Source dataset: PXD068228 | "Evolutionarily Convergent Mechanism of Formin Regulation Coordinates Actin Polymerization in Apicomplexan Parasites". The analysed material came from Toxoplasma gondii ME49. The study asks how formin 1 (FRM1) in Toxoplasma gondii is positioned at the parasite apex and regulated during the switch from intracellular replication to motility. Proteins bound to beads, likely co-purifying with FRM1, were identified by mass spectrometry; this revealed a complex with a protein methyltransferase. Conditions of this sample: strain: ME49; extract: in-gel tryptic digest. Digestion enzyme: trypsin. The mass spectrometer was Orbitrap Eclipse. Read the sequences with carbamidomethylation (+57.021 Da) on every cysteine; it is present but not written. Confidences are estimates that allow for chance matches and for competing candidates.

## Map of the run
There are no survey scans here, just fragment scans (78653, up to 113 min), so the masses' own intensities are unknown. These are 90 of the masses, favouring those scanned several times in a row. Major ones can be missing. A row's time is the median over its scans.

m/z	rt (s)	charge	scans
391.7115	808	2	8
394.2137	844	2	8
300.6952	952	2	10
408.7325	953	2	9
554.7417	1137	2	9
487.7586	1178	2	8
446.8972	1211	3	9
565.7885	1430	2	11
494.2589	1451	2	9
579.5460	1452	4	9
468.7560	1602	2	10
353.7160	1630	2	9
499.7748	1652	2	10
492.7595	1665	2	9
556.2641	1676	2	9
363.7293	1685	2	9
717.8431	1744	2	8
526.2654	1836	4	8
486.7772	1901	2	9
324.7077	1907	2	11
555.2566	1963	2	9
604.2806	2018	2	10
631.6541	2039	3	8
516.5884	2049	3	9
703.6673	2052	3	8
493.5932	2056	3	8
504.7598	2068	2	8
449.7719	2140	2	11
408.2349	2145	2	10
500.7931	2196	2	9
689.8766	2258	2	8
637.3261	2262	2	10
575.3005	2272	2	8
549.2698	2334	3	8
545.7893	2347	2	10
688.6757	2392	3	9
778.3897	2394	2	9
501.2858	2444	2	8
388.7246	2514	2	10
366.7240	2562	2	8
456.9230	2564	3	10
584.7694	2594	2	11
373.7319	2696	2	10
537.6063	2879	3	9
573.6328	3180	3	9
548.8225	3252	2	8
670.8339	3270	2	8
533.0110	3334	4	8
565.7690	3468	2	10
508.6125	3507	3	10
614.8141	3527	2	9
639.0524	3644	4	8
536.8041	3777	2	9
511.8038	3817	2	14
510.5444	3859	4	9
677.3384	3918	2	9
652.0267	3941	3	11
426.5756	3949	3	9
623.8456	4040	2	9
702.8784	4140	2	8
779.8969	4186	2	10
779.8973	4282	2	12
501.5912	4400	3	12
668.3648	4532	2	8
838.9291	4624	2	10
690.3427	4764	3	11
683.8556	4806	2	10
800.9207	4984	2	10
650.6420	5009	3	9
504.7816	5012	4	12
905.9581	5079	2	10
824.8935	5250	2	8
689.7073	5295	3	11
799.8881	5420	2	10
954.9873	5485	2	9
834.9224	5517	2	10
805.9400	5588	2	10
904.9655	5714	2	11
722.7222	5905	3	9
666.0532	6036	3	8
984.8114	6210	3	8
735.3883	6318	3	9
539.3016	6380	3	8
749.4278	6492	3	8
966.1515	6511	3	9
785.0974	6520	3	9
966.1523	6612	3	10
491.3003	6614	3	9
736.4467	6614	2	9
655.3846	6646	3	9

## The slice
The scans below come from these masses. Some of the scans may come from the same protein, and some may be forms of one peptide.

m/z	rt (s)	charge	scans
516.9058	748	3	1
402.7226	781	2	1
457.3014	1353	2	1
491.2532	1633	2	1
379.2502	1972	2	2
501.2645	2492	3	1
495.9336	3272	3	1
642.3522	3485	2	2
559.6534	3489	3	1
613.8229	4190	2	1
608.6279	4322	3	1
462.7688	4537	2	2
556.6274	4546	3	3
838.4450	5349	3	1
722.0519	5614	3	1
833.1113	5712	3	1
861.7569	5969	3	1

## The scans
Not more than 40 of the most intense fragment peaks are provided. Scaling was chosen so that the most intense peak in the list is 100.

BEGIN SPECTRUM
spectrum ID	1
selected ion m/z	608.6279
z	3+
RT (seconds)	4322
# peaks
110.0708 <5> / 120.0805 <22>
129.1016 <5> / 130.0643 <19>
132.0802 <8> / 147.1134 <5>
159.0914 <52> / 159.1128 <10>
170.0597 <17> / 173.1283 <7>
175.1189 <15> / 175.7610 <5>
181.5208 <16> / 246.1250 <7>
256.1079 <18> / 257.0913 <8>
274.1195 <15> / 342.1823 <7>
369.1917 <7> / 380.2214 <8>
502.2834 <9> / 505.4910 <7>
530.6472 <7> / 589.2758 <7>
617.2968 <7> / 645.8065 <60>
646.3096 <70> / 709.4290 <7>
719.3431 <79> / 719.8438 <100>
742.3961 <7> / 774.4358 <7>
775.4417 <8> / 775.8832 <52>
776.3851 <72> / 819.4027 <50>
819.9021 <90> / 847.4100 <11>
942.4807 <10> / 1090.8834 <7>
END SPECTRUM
Annotated peaks: 120.0805 F immonium; 159.0914 W immonium; 175.1189 y1; 246.1250 a2; 256.1079 b2-18; 274.1195 b2; 369.1917 b3-18; 380.2214 y6^2+; 502.2834 y4; 617.2968 y10^2+; 645.8065 y11^2+; 646.3096 y11^2+ 13C; 719.3431 y12^2+; 719.8438 y12^2+ 13C; 742.3961 y6-17; 775.8832 y13^2+; 776.3851 y13^2+ 13C; 819.4027 y14^2+; 819.9021 y14^2+ 13C; 942.4807 y8-17
Ranked matches:
  WSLFGNCAETRPVMR [99%]
From: Aquarius, putative (TGME49_314410, S8G2P7)

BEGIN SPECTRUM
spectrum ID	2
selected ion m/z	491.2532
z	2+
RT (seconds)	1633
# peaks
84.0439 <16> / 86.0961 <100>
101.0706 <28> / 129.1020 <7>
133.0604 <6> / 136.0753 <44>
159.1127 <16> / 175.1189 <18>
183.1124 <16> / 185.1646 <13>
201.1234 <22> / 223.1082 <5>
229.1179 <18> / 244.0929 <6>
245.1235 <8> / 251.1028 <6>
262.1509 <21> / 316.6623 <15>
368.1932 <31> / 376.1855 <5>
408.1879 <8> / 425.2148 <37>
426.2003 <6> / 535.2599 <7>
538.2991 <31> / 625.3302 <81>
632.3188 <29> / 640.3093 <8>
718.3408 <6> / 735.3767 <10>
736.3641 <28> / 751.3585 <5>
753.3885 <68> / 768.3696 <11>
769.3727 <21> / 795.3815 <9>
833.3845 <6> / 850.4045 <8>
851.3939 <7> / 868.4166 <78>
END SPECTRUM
Annotated peaks: 84.0439 Q-17 immonium; 86.0961 L/I immonium; 101.0706 Q immonium; 136.0753 Y immonium; 175.1189 y1; 201.1234 a2; 223.1082 internal-YS-28; 229.1179 b2; 244.0929 internal-DQ; 245.1235 y2-17; 251.1028 internal-YS; 262.1509 y2; 368.1932 y6-18^2+; 408.1879 y3-17; 425.2148 y3; 426.2003 b4-18; 538.2991 y4; 625.3302 y5; 735.3767 y6-18; 736.3641 y6-17; 753.3885 y6; 850.4045 y7-18; 851.3939 y7-17; 868.4166 y7
Ranked matches:
  LDQSLYSR [99%]
From: Aquarius, putative (TGME49_314410, S8G2P7)

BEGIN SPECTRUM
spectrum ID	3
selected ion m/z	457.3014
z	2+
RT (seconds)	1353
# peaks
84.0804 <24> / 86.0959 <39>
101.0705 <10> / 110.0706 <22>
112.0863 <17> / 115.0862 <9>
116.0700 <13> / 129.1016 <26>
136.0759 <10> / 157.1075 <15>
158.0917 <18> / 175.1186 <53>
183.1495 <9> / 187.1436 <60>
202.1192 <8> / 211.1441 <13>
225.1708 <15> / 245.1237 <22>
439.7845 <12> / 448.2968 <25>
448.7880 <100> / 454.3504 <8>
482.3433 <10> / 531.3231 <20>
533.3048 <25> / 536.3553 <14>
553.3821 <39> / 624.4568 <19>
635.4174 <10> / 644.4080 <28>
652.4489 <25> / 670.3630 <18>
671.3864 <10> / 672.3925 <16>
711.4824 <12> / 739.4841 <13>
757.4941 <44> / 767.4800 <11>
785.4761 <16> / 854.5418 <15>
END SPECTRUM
Annotated peaks: 86.0959 L/I immonium; 112.0863 R-17 immonium; 157.1075 y1-18; 158.0917 y1-17; 175.1186 y1; 245.1237 y2-17; 448.2968 prec-18^2+; 448.7880 prec-17^2+; 454.3504 a4; 482.3433 b4; 531.3231 y5; 536.3553 b5-17; 553.3821 b5; 624.4568 a6; 635.4174 b6-17; 644.4080 y6; 652.4489 b6; 711.4824 a7; 739.4841 b7; 757.4941 y7
Ranked matches:
  RLIVAVSR [99%]
From: Aquarius, putative (TGME49_314410, S8G2P7)

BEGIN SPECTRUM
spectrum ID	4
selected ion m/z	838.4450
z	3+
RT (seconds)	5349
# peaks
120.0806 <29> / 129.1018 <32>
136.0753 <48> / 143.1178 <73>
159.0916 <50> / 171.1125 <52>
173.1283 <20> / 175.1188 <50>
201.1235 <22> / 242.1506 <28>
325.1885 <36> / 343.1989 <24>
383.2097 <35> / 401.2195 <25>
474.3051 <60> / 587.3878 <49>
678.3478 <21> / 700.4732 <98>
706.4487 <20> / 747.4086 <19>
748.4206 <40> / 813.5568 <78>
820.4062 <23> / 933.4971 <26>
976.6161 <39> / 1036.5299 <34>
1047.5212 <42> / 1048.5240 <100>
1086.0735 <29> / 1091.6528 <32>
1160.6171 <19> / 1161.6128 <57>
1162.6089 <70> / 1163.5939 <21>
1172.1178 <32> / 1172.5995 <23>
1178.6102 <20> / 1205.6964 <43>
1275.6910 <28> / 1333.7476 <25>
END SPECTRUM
Annotated peaks: 136.0753 Y immonium; 143.1178 a2; 171.1125 b2; 173.1283 internal-TV-28; 175.1188 y1; 201.1235 internal-TV; 242.1506 b3; 325.1885 b4-18; 343.1989 b4; 474.3051 y4; 587.3878 y5; 700.4732 y6; 813.5568 y7; 976.6161 y8; 1036.5299 y17^2+; 1086.0735 y18^2+; 1091.6528 y9; 1163.5939 y20-17^2+; 1172.1178 y20^2+; 1205.6964 y10; 1333.7476 y11
Ranked matches:
  AVATVDKYQGM[+15.9949]QNDYILLSLVR [99%]
From: Aquarius, putative (TGME49_314410, S8G2P7)

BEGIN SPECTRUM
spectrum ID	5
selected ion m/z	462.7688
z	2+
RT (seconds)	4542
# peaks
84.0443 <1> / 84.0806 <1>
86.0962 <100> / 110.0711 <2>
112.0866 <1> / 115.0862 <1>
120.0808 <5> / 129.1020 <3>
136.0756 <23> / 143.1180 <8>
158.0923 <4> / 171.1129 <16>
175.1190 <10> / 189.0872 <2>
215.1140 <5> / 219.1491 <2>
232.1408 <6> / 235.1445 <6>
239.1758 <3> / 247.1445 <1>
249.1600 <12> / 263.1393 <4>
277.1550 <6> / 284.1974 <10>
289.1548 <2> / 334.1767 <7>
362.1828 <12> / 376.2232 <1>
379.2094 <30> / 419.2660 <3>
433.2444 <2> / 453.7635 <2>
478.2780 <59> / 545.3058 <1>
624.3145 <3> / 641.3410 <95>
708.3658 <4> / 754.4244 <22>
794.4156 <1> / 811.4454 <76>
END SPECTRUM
Annotated peaks: 86.0962 L/I immonium; 112.0866 R-17 immonium; 120.0808 F immonium; 136.0756 Y immonium; 143.1180 a2; 158.0923 y1-17; 171.1129 b2; 175.1190 y1; 215.1140 y2-17; 219.1491 internal-VF-28; 232.1408 y2; 235.1445 internal-YV-28; 247.1445 internal-VF; 249.1600 internal-LY-28; 263.1393 internal-YV; 277.1550 internal-LY; 284.1974 b3; 334.1767 internal-GLY; 362.1828 y3-17; 376.2232 internal-LYV; 379.2094 y3; 433.2444 internal-GLYV; 453.7635 prec-18^2+; 478.2780 y4; 624.3145 y5-17; 641.3410 y5; 754.4244 y6; 794.4156 y7-17; 811.4454 y7
Ranked matches:
  LGLYVFGR [99%]
From: Aquarius, putative (TGME49_314410, S8G2P7)

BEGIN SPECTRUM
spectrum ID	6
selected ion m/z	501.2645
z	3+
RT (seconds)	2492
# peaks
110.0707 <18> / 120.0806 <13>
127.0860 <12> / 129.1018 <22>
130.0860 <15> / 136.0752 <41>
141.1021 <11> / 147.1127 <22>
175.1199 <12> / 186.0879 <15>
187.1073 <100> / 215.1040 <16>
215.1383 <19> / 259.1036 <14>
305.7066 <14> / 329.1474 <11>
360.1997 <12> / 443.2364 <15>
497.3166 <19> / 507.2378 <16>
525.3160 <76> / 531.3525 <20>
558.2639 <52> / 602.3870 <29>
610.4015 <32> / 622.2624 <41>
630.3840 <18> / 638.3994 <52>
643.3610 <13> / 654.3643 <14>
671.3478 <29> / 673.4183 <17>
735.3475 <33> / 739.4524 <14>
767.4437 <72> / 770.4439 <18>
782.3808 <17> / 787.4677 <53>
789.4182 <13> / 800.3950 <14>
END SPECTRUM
Annotated peaks: 127.0860 b2-17^2+; 175.1199 y1; 360.1997 y3; 443.2364 y4-64; 507.2378 y4; 525.3160 b5; 558.2639 y5-64; 610.4015 a6; 622.2624 y5; 638.3994 b6; 671.3478 y6-64; 735.3475 y6; 739.4524 a7; 767.4437 b7; 800.3950 y7-64
Ranked matches:
  LRSPALELDM[+15.9949]QGR [99%]
From: Aquarius, putative (TGME49_314410, S8G2P7)
Apparently also in the isolation window: DVNAAVATIK [z=2] - 147.1127 y1; 215.1040 b2; 329.1474 b3; 531.3525 y5; 602.3870 y6; 787.4677 y8

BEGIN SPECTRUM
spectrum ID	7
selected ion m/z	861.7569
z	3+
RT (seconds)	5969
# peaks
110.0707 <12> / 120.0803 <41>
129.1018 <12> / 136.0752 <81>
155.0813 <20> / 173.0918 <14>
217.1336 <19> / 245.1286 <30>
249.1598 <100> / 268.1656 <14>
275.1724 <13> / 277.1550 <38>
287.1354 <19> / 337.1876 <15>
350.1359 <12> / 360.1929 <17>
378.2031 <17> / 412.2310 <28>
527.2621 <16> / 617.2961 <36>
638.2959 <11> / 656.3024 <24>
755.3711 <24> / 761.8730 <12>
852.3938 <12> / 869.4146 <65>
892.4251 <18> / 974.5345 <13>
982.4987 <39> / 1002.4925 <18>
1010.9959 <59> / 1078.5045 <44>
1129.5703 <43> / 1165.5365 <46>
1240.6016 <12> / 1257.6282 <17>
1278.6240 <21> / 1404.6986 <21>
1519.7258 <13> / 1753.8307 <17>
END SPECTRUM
Annotated peaks: 110.0707 H immonium; 120.0803 F immonium; 129.1018 y1-18; 136.0752 Y immonium; 155.0813 internal-PG; 173.0918 internal-TA; 249.1598 a2; 268.1656 internal-PGL; 275.1724 y3; 277.1550 b2; 287.1354 internal-TAN; 350.1359 internal-SFD; 360.1929 b3-18; 378.2031 b3; 412.2310 y4; 527.2621 y5; 617.2961 internal-PGLSFD; 638.2959 y6-18; 656.3024 y6; 755.3711 y7; 852.3938 y8-17; 869.4146 y8; 982.4987 y9; 1002.4925 y18-17^2+; 1010.9959 y18^2+; 1129.5703 y10; 1240.6016 y11-17; 1257.6282 y11; 1404.6986 y12; 1519.7258 y13; 1753.8307 y15
Ranked matches:
  YITANPGLSFDFQFINVEDHAGK [99%]
From: Aquarius, putative (TGME49_314410, S8G2P7)

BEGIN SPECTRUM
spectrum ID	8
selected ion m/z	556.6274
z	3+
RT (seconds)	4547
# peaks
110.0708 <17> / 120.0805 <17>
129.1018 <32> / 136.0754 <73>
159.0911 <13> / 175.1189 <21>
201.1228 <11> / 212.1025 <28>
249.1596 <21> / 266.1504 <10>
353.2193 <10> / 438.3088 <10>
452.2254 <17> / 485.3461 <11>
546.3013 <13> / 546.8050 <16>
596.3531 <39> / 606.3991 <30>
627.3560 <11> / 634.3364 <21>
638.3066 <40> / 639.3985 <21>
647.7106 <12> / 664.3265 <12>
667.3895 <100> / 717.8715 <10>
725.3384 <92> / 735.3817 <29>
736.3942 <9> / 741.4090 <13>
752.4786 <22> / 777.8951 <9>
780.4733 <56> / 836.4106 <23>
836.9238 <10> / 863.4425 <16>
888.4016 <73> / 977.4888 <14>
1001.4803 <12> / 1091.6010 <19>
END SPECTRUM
Annotated peaks: 136.0754 Y immonium; 159.0911 W immonium; 175.1189 y1; 201.1228 internal-SL; 452.2254 y3; 596.3531 b6; 638.3066 y4; 639.3985 a7; 667.3895 b7; 725.3384 y5; 752.4786 a8; 780.4733 b8; 888.4016 y6; 1001.4803 y7
Ranked matches:
  ARPSLAALYSWNYR [99%]
From: Aquarius, putative (TGME49_314410, S8G2P7)
Apparently also in the isolation window: LKVPPAINQFTHTLDKNQTSQLMR [z=5] - 438.3088 b4; 606.3991 b6; 634.3364 y5; 735.3817 y6; 863.4425 y7; 977.4888 y8

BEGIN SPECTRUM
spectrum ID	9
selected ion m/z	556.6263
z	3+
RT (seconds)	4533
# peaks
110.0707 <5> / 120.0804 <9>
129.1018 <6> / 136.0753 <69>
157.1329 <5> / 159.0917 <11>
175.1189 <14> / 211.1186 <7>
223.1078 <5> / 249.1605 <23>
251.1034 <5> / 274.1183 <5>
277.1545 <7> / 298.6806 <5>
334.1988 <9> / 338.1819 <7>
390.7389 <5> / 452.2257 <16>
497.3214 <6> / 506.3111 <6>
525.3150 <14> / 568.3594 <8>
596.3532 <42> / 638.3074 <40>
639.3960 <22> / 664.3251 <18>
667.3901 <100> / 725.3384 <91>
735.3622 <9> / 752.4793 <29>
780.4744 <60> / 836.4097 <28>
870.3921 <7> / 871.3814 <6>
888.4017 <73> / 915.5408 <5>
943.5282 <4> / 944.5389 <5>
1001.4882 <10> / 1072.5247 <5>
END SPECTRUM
The same precursor as scan 8 and at about the same time. Recurring here: scan 8's b7, b8, y1, y3, y4, y5, y6 and y7.
Annotated peaks: 136.0753 Y immonium; 159.0917 W immonium; 175.1189 y1; 211.1186 b2-17; 223.1078 internal-YS-28; 249.1605 internal-LY-28; 251.1034 internal-YS; 274.1183 internal-SW; 277.1545 internal-LY; 298.6806 b6^2+; 334.1988 b7^2+; 338.1819 y2; 390.7389 b8^2+; 452.2257 y3; 497.3214 a5; 525.3150 b5; 568.3594 a6; 596.3532 b6; 638.3074 y4; 639.3960 a7; 667.3901 b7; 725.3384 y5; 752.4793 a8; 780.4744 b8; 870.3921 y6-18; 871.3814 y6-17; 888.4017 y6; 1001.4882 y7; 1072.5247 y8
Ranked matches:
  ARPSLAALYSWNYR [99%]
From: Aquarius, putative (TGME49_314410, S8G2P7)

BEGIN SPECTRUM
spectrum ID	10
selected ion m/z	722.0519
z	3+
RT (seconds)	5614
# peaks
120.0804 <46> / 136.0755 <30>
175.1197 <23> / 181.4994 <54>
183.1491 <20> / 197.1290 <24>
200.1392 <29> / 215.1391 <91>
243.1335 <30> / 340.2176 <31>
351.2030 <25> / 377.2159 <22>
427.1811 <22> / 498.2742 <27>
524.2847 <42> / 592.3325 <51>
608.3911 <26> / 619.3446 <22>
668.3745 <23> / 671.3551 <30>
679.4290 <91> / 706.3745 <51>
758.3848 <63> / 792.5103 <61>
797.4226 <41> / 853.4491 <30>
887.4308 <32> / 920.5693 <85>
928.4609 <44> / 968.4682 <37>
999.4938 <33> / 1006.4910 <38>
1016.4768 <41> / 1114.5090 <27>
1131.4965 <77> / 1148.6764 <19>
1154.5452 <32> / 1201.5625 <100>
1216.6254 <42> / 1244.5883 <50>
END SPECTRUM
Annotated peaks: 120.0804 F immonium; 175.1197 y1; 340.2176 b6^2+; 377.2159 y3; 524.2847 y4; 608.3911 b5; 671.3551 y5; 679.4290 b6; 758.3848 y6; 792.5103 b7; 887.4308 y7; 920.5693 b8; 1016.4768 y8; 1131.4965 y9; 1148.6764 b10; 1244.5883 y10
Ranked matches:
  RPLQLALQLDEESFFTTR [99%]
From: Aquarius, putative (TGME49_314410, S8G2P7)

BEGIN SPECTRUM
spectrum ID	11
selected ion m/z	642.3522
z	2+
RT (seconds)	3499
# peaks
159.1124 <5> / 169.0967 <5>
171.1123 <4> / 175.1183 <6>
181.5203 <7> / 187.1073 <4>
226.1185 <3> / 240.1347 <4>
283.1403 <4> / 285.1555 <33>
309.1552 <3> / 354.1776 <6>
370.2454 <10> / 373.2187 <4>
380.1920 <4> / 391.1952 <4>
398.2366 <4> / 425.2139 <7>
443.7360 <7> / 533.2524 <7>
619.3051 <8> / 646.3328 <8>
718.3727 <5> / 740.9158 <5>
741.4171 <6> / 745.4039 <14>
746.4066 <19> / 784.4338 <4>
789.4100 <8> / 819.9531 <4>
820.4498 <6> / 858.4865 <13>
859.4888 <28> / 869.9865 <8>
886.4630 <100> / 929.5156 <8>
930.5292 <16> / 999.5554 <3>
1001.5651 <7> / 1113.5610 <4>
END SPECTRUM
Annotated peaks: 169.0967 internal-PA; 171.1123 b2; 175.1183 y1; 285.1555 b3; 370.2454 a4; 391.1952 y3; 398.2366 b4; 443.7360 y8^2+; 619.3051 y5; 718.3727 y6; 789.4100 y7; 886.4630 y8; 999.5554 y9
Ranked matches:
  LGNLPAVVESER [99%]
From: Aquarius, putative (TGME49_314410, S8G2P7)
Apparently also in the isolation window: AGGPAAIVLCPTR [z=2] - 283.1403 b4; 354.1776 b5; 373.2187 y3; 425.2139 b6; 533.2524 y4; 646.3328 y5; 745.4039 y6; 858.4865 y7

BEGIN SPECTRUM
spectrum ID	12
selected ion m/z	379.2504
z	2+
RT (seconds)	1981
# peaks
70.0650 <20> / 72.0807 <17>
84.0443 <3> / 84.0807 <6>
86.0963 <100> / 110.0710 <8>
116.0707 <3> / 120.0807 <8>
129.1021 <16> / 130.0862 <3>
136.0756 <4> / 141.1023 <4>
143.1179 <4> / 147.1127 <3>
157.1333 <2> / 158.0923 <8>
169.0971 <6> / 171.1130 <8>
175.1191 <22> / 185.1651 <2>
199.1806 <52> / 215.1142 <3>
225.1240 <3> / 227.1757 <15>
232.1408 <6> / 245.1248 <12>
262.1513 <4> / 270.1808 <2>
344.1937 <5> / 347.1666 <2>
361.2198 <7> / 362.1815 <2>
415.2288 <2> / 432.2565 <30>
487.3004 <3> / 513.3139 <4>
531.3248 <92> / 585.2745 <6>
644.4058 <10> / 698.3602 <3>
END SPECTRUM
Compared with scan 3, this peptide measures about 156.10 Da lighter. Shared peaks include that scan's y1, y5 and y6.
Annotated peaks: 72.0807 V immonium; 86.0963 L/I immonium; 143.1179 internal-VA-28; 158.0923 y1-17; 171.1130 internal-VA; 175.1191 y1; 199.1806 a2; 227.1757 b2; 245.1248 y2-17; 262.1513 y2; 270.1808 internal-VAV; 344.1937 y3-17; 361.2198 y3; 415.2288 y4-17; 432.2565 y4; 513.3139 y5-18; 531.3248 y5; 644.4058 y6
Ranked matches:
  LIVAVSR [98%]
From: Aquarius, putative (TGME49_314410, S8G2P7)

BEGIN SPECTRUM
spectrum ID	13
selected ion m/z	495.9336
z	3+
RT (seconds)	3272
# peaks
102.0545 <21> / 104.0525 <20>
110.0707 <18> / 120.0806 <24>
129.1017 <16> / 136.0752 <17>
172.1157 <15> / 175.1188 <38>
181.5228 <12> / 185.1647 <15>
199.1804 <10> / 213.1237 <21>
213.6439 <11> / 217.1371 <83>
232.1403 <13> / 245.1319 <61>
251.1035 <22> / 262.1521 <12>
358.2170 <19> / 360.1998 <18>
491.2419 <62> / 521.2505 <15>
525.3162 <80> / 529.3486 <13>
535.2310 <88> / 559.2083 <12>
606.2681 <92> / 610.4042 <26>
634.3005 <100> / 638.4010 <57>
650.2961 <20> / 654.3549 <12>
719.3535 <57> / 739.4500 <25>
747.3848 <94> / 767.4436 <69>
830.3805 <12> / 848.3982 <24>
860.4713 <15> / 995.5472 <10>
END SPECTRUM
Compared with scan 6, this peptide measures about 15.99 Da lighter. Shared peaks include scan 6's b5, b6, b7, y1 and y3. Moved by the same mass: scan 6's y4 to 491.2419, y5 to 606.2681, y6 to 719.3535.
Annotated peaks: 102.0545 E immonium; 104.0525 M immonium; 175.1188 y1; 232.1403 y2; 360.1998 y3; 491.2419 y4; 525.3162 b5; 606.2681 y5; 610.4042 a6; 638.4010 b6; 719.3535 y6; 739.4500 a7; 767.4436 b7; 830.3805 y7-18; 848.3982 y7; 995.5472 b9
Ranked matches:
  LRSPALELDMQGR [99%]
From: Aquarius, putative (TGME49_314410, S8G2P7)
Apparently also in the isolation window: MLIVGGMDR [z=2] - 245.1319 b2; 358.2170 b3; 535.2310 y5; 634.3005 y6; 747.3848 y7; 860.4713 y8

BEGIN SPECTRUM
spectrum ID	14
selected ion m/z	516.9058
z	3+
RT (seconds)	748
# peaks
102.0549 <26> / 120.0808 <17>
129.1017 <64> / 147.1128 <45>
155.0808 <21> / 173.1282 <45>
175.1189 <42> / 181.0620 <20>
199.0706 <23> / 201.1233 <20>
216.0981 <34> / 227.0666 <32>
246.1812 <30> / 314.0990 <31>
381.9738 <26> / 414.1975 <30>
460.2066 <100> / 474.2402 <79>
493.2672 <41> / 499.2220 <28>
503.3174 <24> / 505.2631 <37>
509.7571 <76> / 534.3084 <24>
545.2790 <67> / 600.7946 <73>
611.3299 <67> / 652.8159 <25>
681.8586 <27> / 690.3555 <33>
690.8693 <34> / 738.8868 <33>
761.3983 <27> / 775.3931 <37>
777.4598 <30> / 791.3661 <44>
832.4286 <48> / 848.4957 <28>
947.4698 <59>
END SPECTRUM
Annotated peaks: 102.0549 a1; 129.1017 y1-18; 147.1128 y1; 227.0666 b2-18; 246.1812 y2; 314.0990 b3-18; 474.2402 y8^2+; 503.3174 y4; 509.7571 y9^2+; 545.2790 y10^2+; 600.7946 y11-17^2+; 652.8159 y12^2+; 761.3983 y6; 947.4698 y8
Ranked matches:
  EDSQAAGEEEKEVK [99%]
From: Aquarius, putative (TGME49_314410, S8G2P7)

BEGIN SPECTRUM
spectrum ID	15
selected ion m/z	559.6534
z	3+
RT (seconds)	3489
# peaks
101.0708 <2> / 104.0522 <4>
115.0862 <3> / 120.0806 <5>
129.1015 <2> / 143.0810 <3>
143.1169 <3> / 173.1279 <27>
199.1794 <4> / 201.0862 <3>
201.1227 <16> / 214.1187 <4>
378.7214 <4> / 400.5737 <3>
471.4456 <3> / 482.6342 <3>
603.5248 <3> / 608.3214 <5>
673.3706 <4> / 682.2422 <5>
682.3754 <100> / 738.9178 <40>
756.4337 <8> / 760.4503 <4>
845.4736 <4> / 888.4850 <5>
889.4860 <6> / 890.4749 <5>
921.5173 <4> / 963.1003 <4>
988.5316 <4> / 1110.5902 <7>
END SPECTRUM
Annotated peaks: 101.0708 Q immonium; 173.1279 a2; 201.1227 b2; 378.7214 y7^2+; 673.3706 y12-18^2+; 682.3754 y12^2+; 738.9178 y13^2+; 756.4337 y7; 921.5173 b8; 1110.5902 y10
Ranked matches:
  SLLPRPQEPVSLQGR [90%]
From: Aquarius, putative (TGME49_314410, S8G2P7)

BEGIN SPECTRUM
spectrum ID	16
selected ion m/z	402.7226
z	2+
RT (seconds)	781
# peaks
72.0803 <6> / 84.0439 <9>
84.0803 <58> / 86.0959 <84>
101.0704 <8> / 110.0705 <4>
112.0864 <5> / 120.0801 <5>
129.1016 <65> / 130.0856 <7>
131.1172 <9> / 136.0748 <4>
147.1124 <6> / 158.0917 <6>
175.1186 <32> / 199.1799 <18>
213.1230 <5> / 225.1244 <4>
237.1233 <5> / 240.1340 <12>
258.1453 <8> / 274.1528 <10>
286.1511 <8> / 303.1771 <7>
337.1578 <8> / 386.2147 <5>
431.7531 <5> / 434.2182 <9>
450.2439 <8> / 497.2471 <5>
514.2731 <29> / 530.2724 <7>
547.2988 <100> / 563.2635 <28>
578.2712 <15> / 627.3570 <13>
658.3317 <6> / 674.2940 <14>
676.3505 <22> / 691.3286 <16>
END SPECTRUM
Annotated peaks: 84.0439 E-18 immonium; 84.0803 K-17 immonium; 112.0864 R-17 immonium; 120.0801 F immonium; 158.0917 y1-17; 175.1186 y1; 240.1340 b2-18; 258.1453 b2; 274.1528 y5^2+; 286.1511 y3-17; 303.1771 y3; 450.2439 y4; 530.2724 y5-17; 547.2988 y5; 658.3317 y6-18
Ranked matches:
  KEPFAGR [99%]
From: Aquarius, putative (TGME49_314410, S8G2P7)

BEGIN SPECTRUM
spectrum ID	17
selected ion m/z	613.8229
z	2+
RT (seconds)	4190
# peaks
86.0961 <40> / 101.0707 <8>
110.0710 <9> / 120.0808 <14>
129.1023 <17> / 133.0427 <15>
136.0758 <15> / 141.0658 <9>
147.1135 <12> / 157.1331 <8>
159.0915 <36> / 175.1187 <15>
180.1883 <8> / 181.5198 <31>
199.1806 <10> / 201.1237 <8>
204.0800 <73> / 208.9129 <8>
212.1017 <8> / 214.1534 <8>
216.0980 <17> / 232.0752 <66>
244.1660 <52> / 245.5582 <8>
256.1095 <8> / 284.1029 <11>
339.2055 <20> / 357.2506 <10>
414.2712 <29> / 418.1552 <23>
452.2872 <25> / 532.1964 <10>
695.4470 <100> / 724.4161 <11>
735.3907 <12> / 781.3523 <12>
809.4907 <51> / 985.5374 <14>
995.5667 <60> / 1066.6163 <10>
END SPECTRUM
Annotated peaks: 86.0961 L/I immonium; 129.1023 y1-18; 133.0427 a1; 147.1135 y1; 159.0915 W immonium; 204.0800 a2; 212.1017 internal-NP; 232.0752 b2; 244.1660 y2; 339.2055 internal-PAIG; 357.2506 y3; 414.2712 y4; 418.1552 b3; 452.2872 internal-PAIGL; 532.1964 b4; 695.4470 y7; 809.4907 y8; 995.5667 y9; 1066.6163 y10
Ranked matches:
  CAWNPAIGLPK [99%]
From: Aquarius, putative (TGME49_314410, S8G2P7)

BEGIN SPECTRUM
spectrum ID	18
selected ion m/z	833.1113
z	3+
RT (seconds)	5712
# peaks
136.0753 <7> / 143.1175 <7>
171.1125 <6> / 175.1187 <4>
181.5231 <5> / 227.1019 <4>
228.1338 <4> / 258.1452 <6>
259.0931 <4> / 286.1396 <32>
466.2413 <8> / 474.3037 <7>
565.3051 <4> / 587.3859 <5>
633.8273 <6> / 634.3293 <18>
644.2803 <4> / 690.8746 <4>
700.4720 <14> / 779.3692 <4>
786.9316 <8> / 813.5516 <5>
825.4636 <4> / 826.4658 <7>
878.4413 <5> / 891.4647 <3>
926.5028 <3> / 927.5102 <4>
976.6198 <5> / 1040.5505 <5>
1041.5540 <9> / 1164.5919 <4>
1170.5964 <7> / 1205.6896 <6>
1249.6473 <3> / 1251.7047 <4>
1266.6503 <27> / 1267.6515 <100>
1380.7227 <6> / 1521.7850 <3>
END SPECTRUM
Against scan 4, this peptide measures about 16.00 Da lighter. The peaks in common include that scan's b2, y1, y4, y5, y6, y7, y8 and y10.
Annotated peaks: 136.0753 Y immonium; 143.1175 a2; 171.1125 b2; 175.1187 y1; 474.3037 y4; 587.3859 y5; 700.4720 y6; 813.5516 y7; 976.6198 y8; 1205.6896 y10
Ranked matches:
  AVATVDKYQGMQNDYILLSLVR [90%]
From: Aquarius, putative (TGME49_314410, S8G2P7)

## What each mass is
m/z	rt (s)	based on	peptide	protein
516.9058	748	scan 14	EDSQAAGEEEKEVK	Aquarius, putative (S8G2P7)
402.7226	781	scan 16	KEPFAGR	Aquarius, putative (S8G2P7)
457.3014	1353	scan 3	RLIVAVSR	Aquarius, putative (S8G2P7)
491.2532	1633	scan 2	LDQSLYSR	Aquarius, putative (S8G2P7)
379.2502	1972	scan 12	LIVAVSR	Aquarius, putative (S8G2P7)
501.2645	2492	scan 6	LRSPALELDM[+15.9949]QGR	Aquarius, putative (S8G2P7)
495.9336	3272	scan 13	LRSPALELDMQGR	Aquarius, putative (S8G2P7)
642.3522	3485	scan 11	LGNLPAVVESER	Aquarius, putative (S8G2P7)
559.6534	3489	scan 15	SLLPRPQEPVSLQGR	Aquarius, putative (S8G2P7)
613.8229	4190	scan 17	CAWNPAIGLPK	Aquarius, putative (S8G2P7)
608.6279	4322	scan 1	WSLFGNCAETRPVMR	Aquarius, putative (S8G2P7)
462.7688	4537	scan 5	LGLYVFGR	Aquarius, putative (S8G2P7)
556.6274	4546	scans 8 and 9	ARPSLAALYSWNYR	Aquarius, putative (S8G2P7)
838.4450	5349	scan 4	AVATVDKYQGM[+15.9949]QNDYILLSLVR	Aquarius, putative (S8G2P7)
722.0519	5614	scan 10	RPLQLALQLDEESFFTTR	Aquarius, putative (S8G2P7)
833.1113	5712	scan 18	AVATVDKYQGMQNDYILLSLVR	Aquarius, putative (S8G2P7)
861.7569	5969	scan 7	YITANPGLSFDFQFINVEDHAGK	Aquarius, putative (S8G2P7)

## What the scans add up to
- Scans 1, 2, 3, 4, 5, 6, 7, 8, 9, 10, 11, 12, 13, 14, 15, 16, 17 and 18: 15 peptides of Aquarius, putative (TGME49_314410, S8G2P7). These scans cover residues 1613-1620, 1624-1650, 1652-1686, 1743-1775, 1787-1794, 1797-1819, 1824-1841, 1845-1851, 1923-1937 and 2006-2019 of its 2250 residues.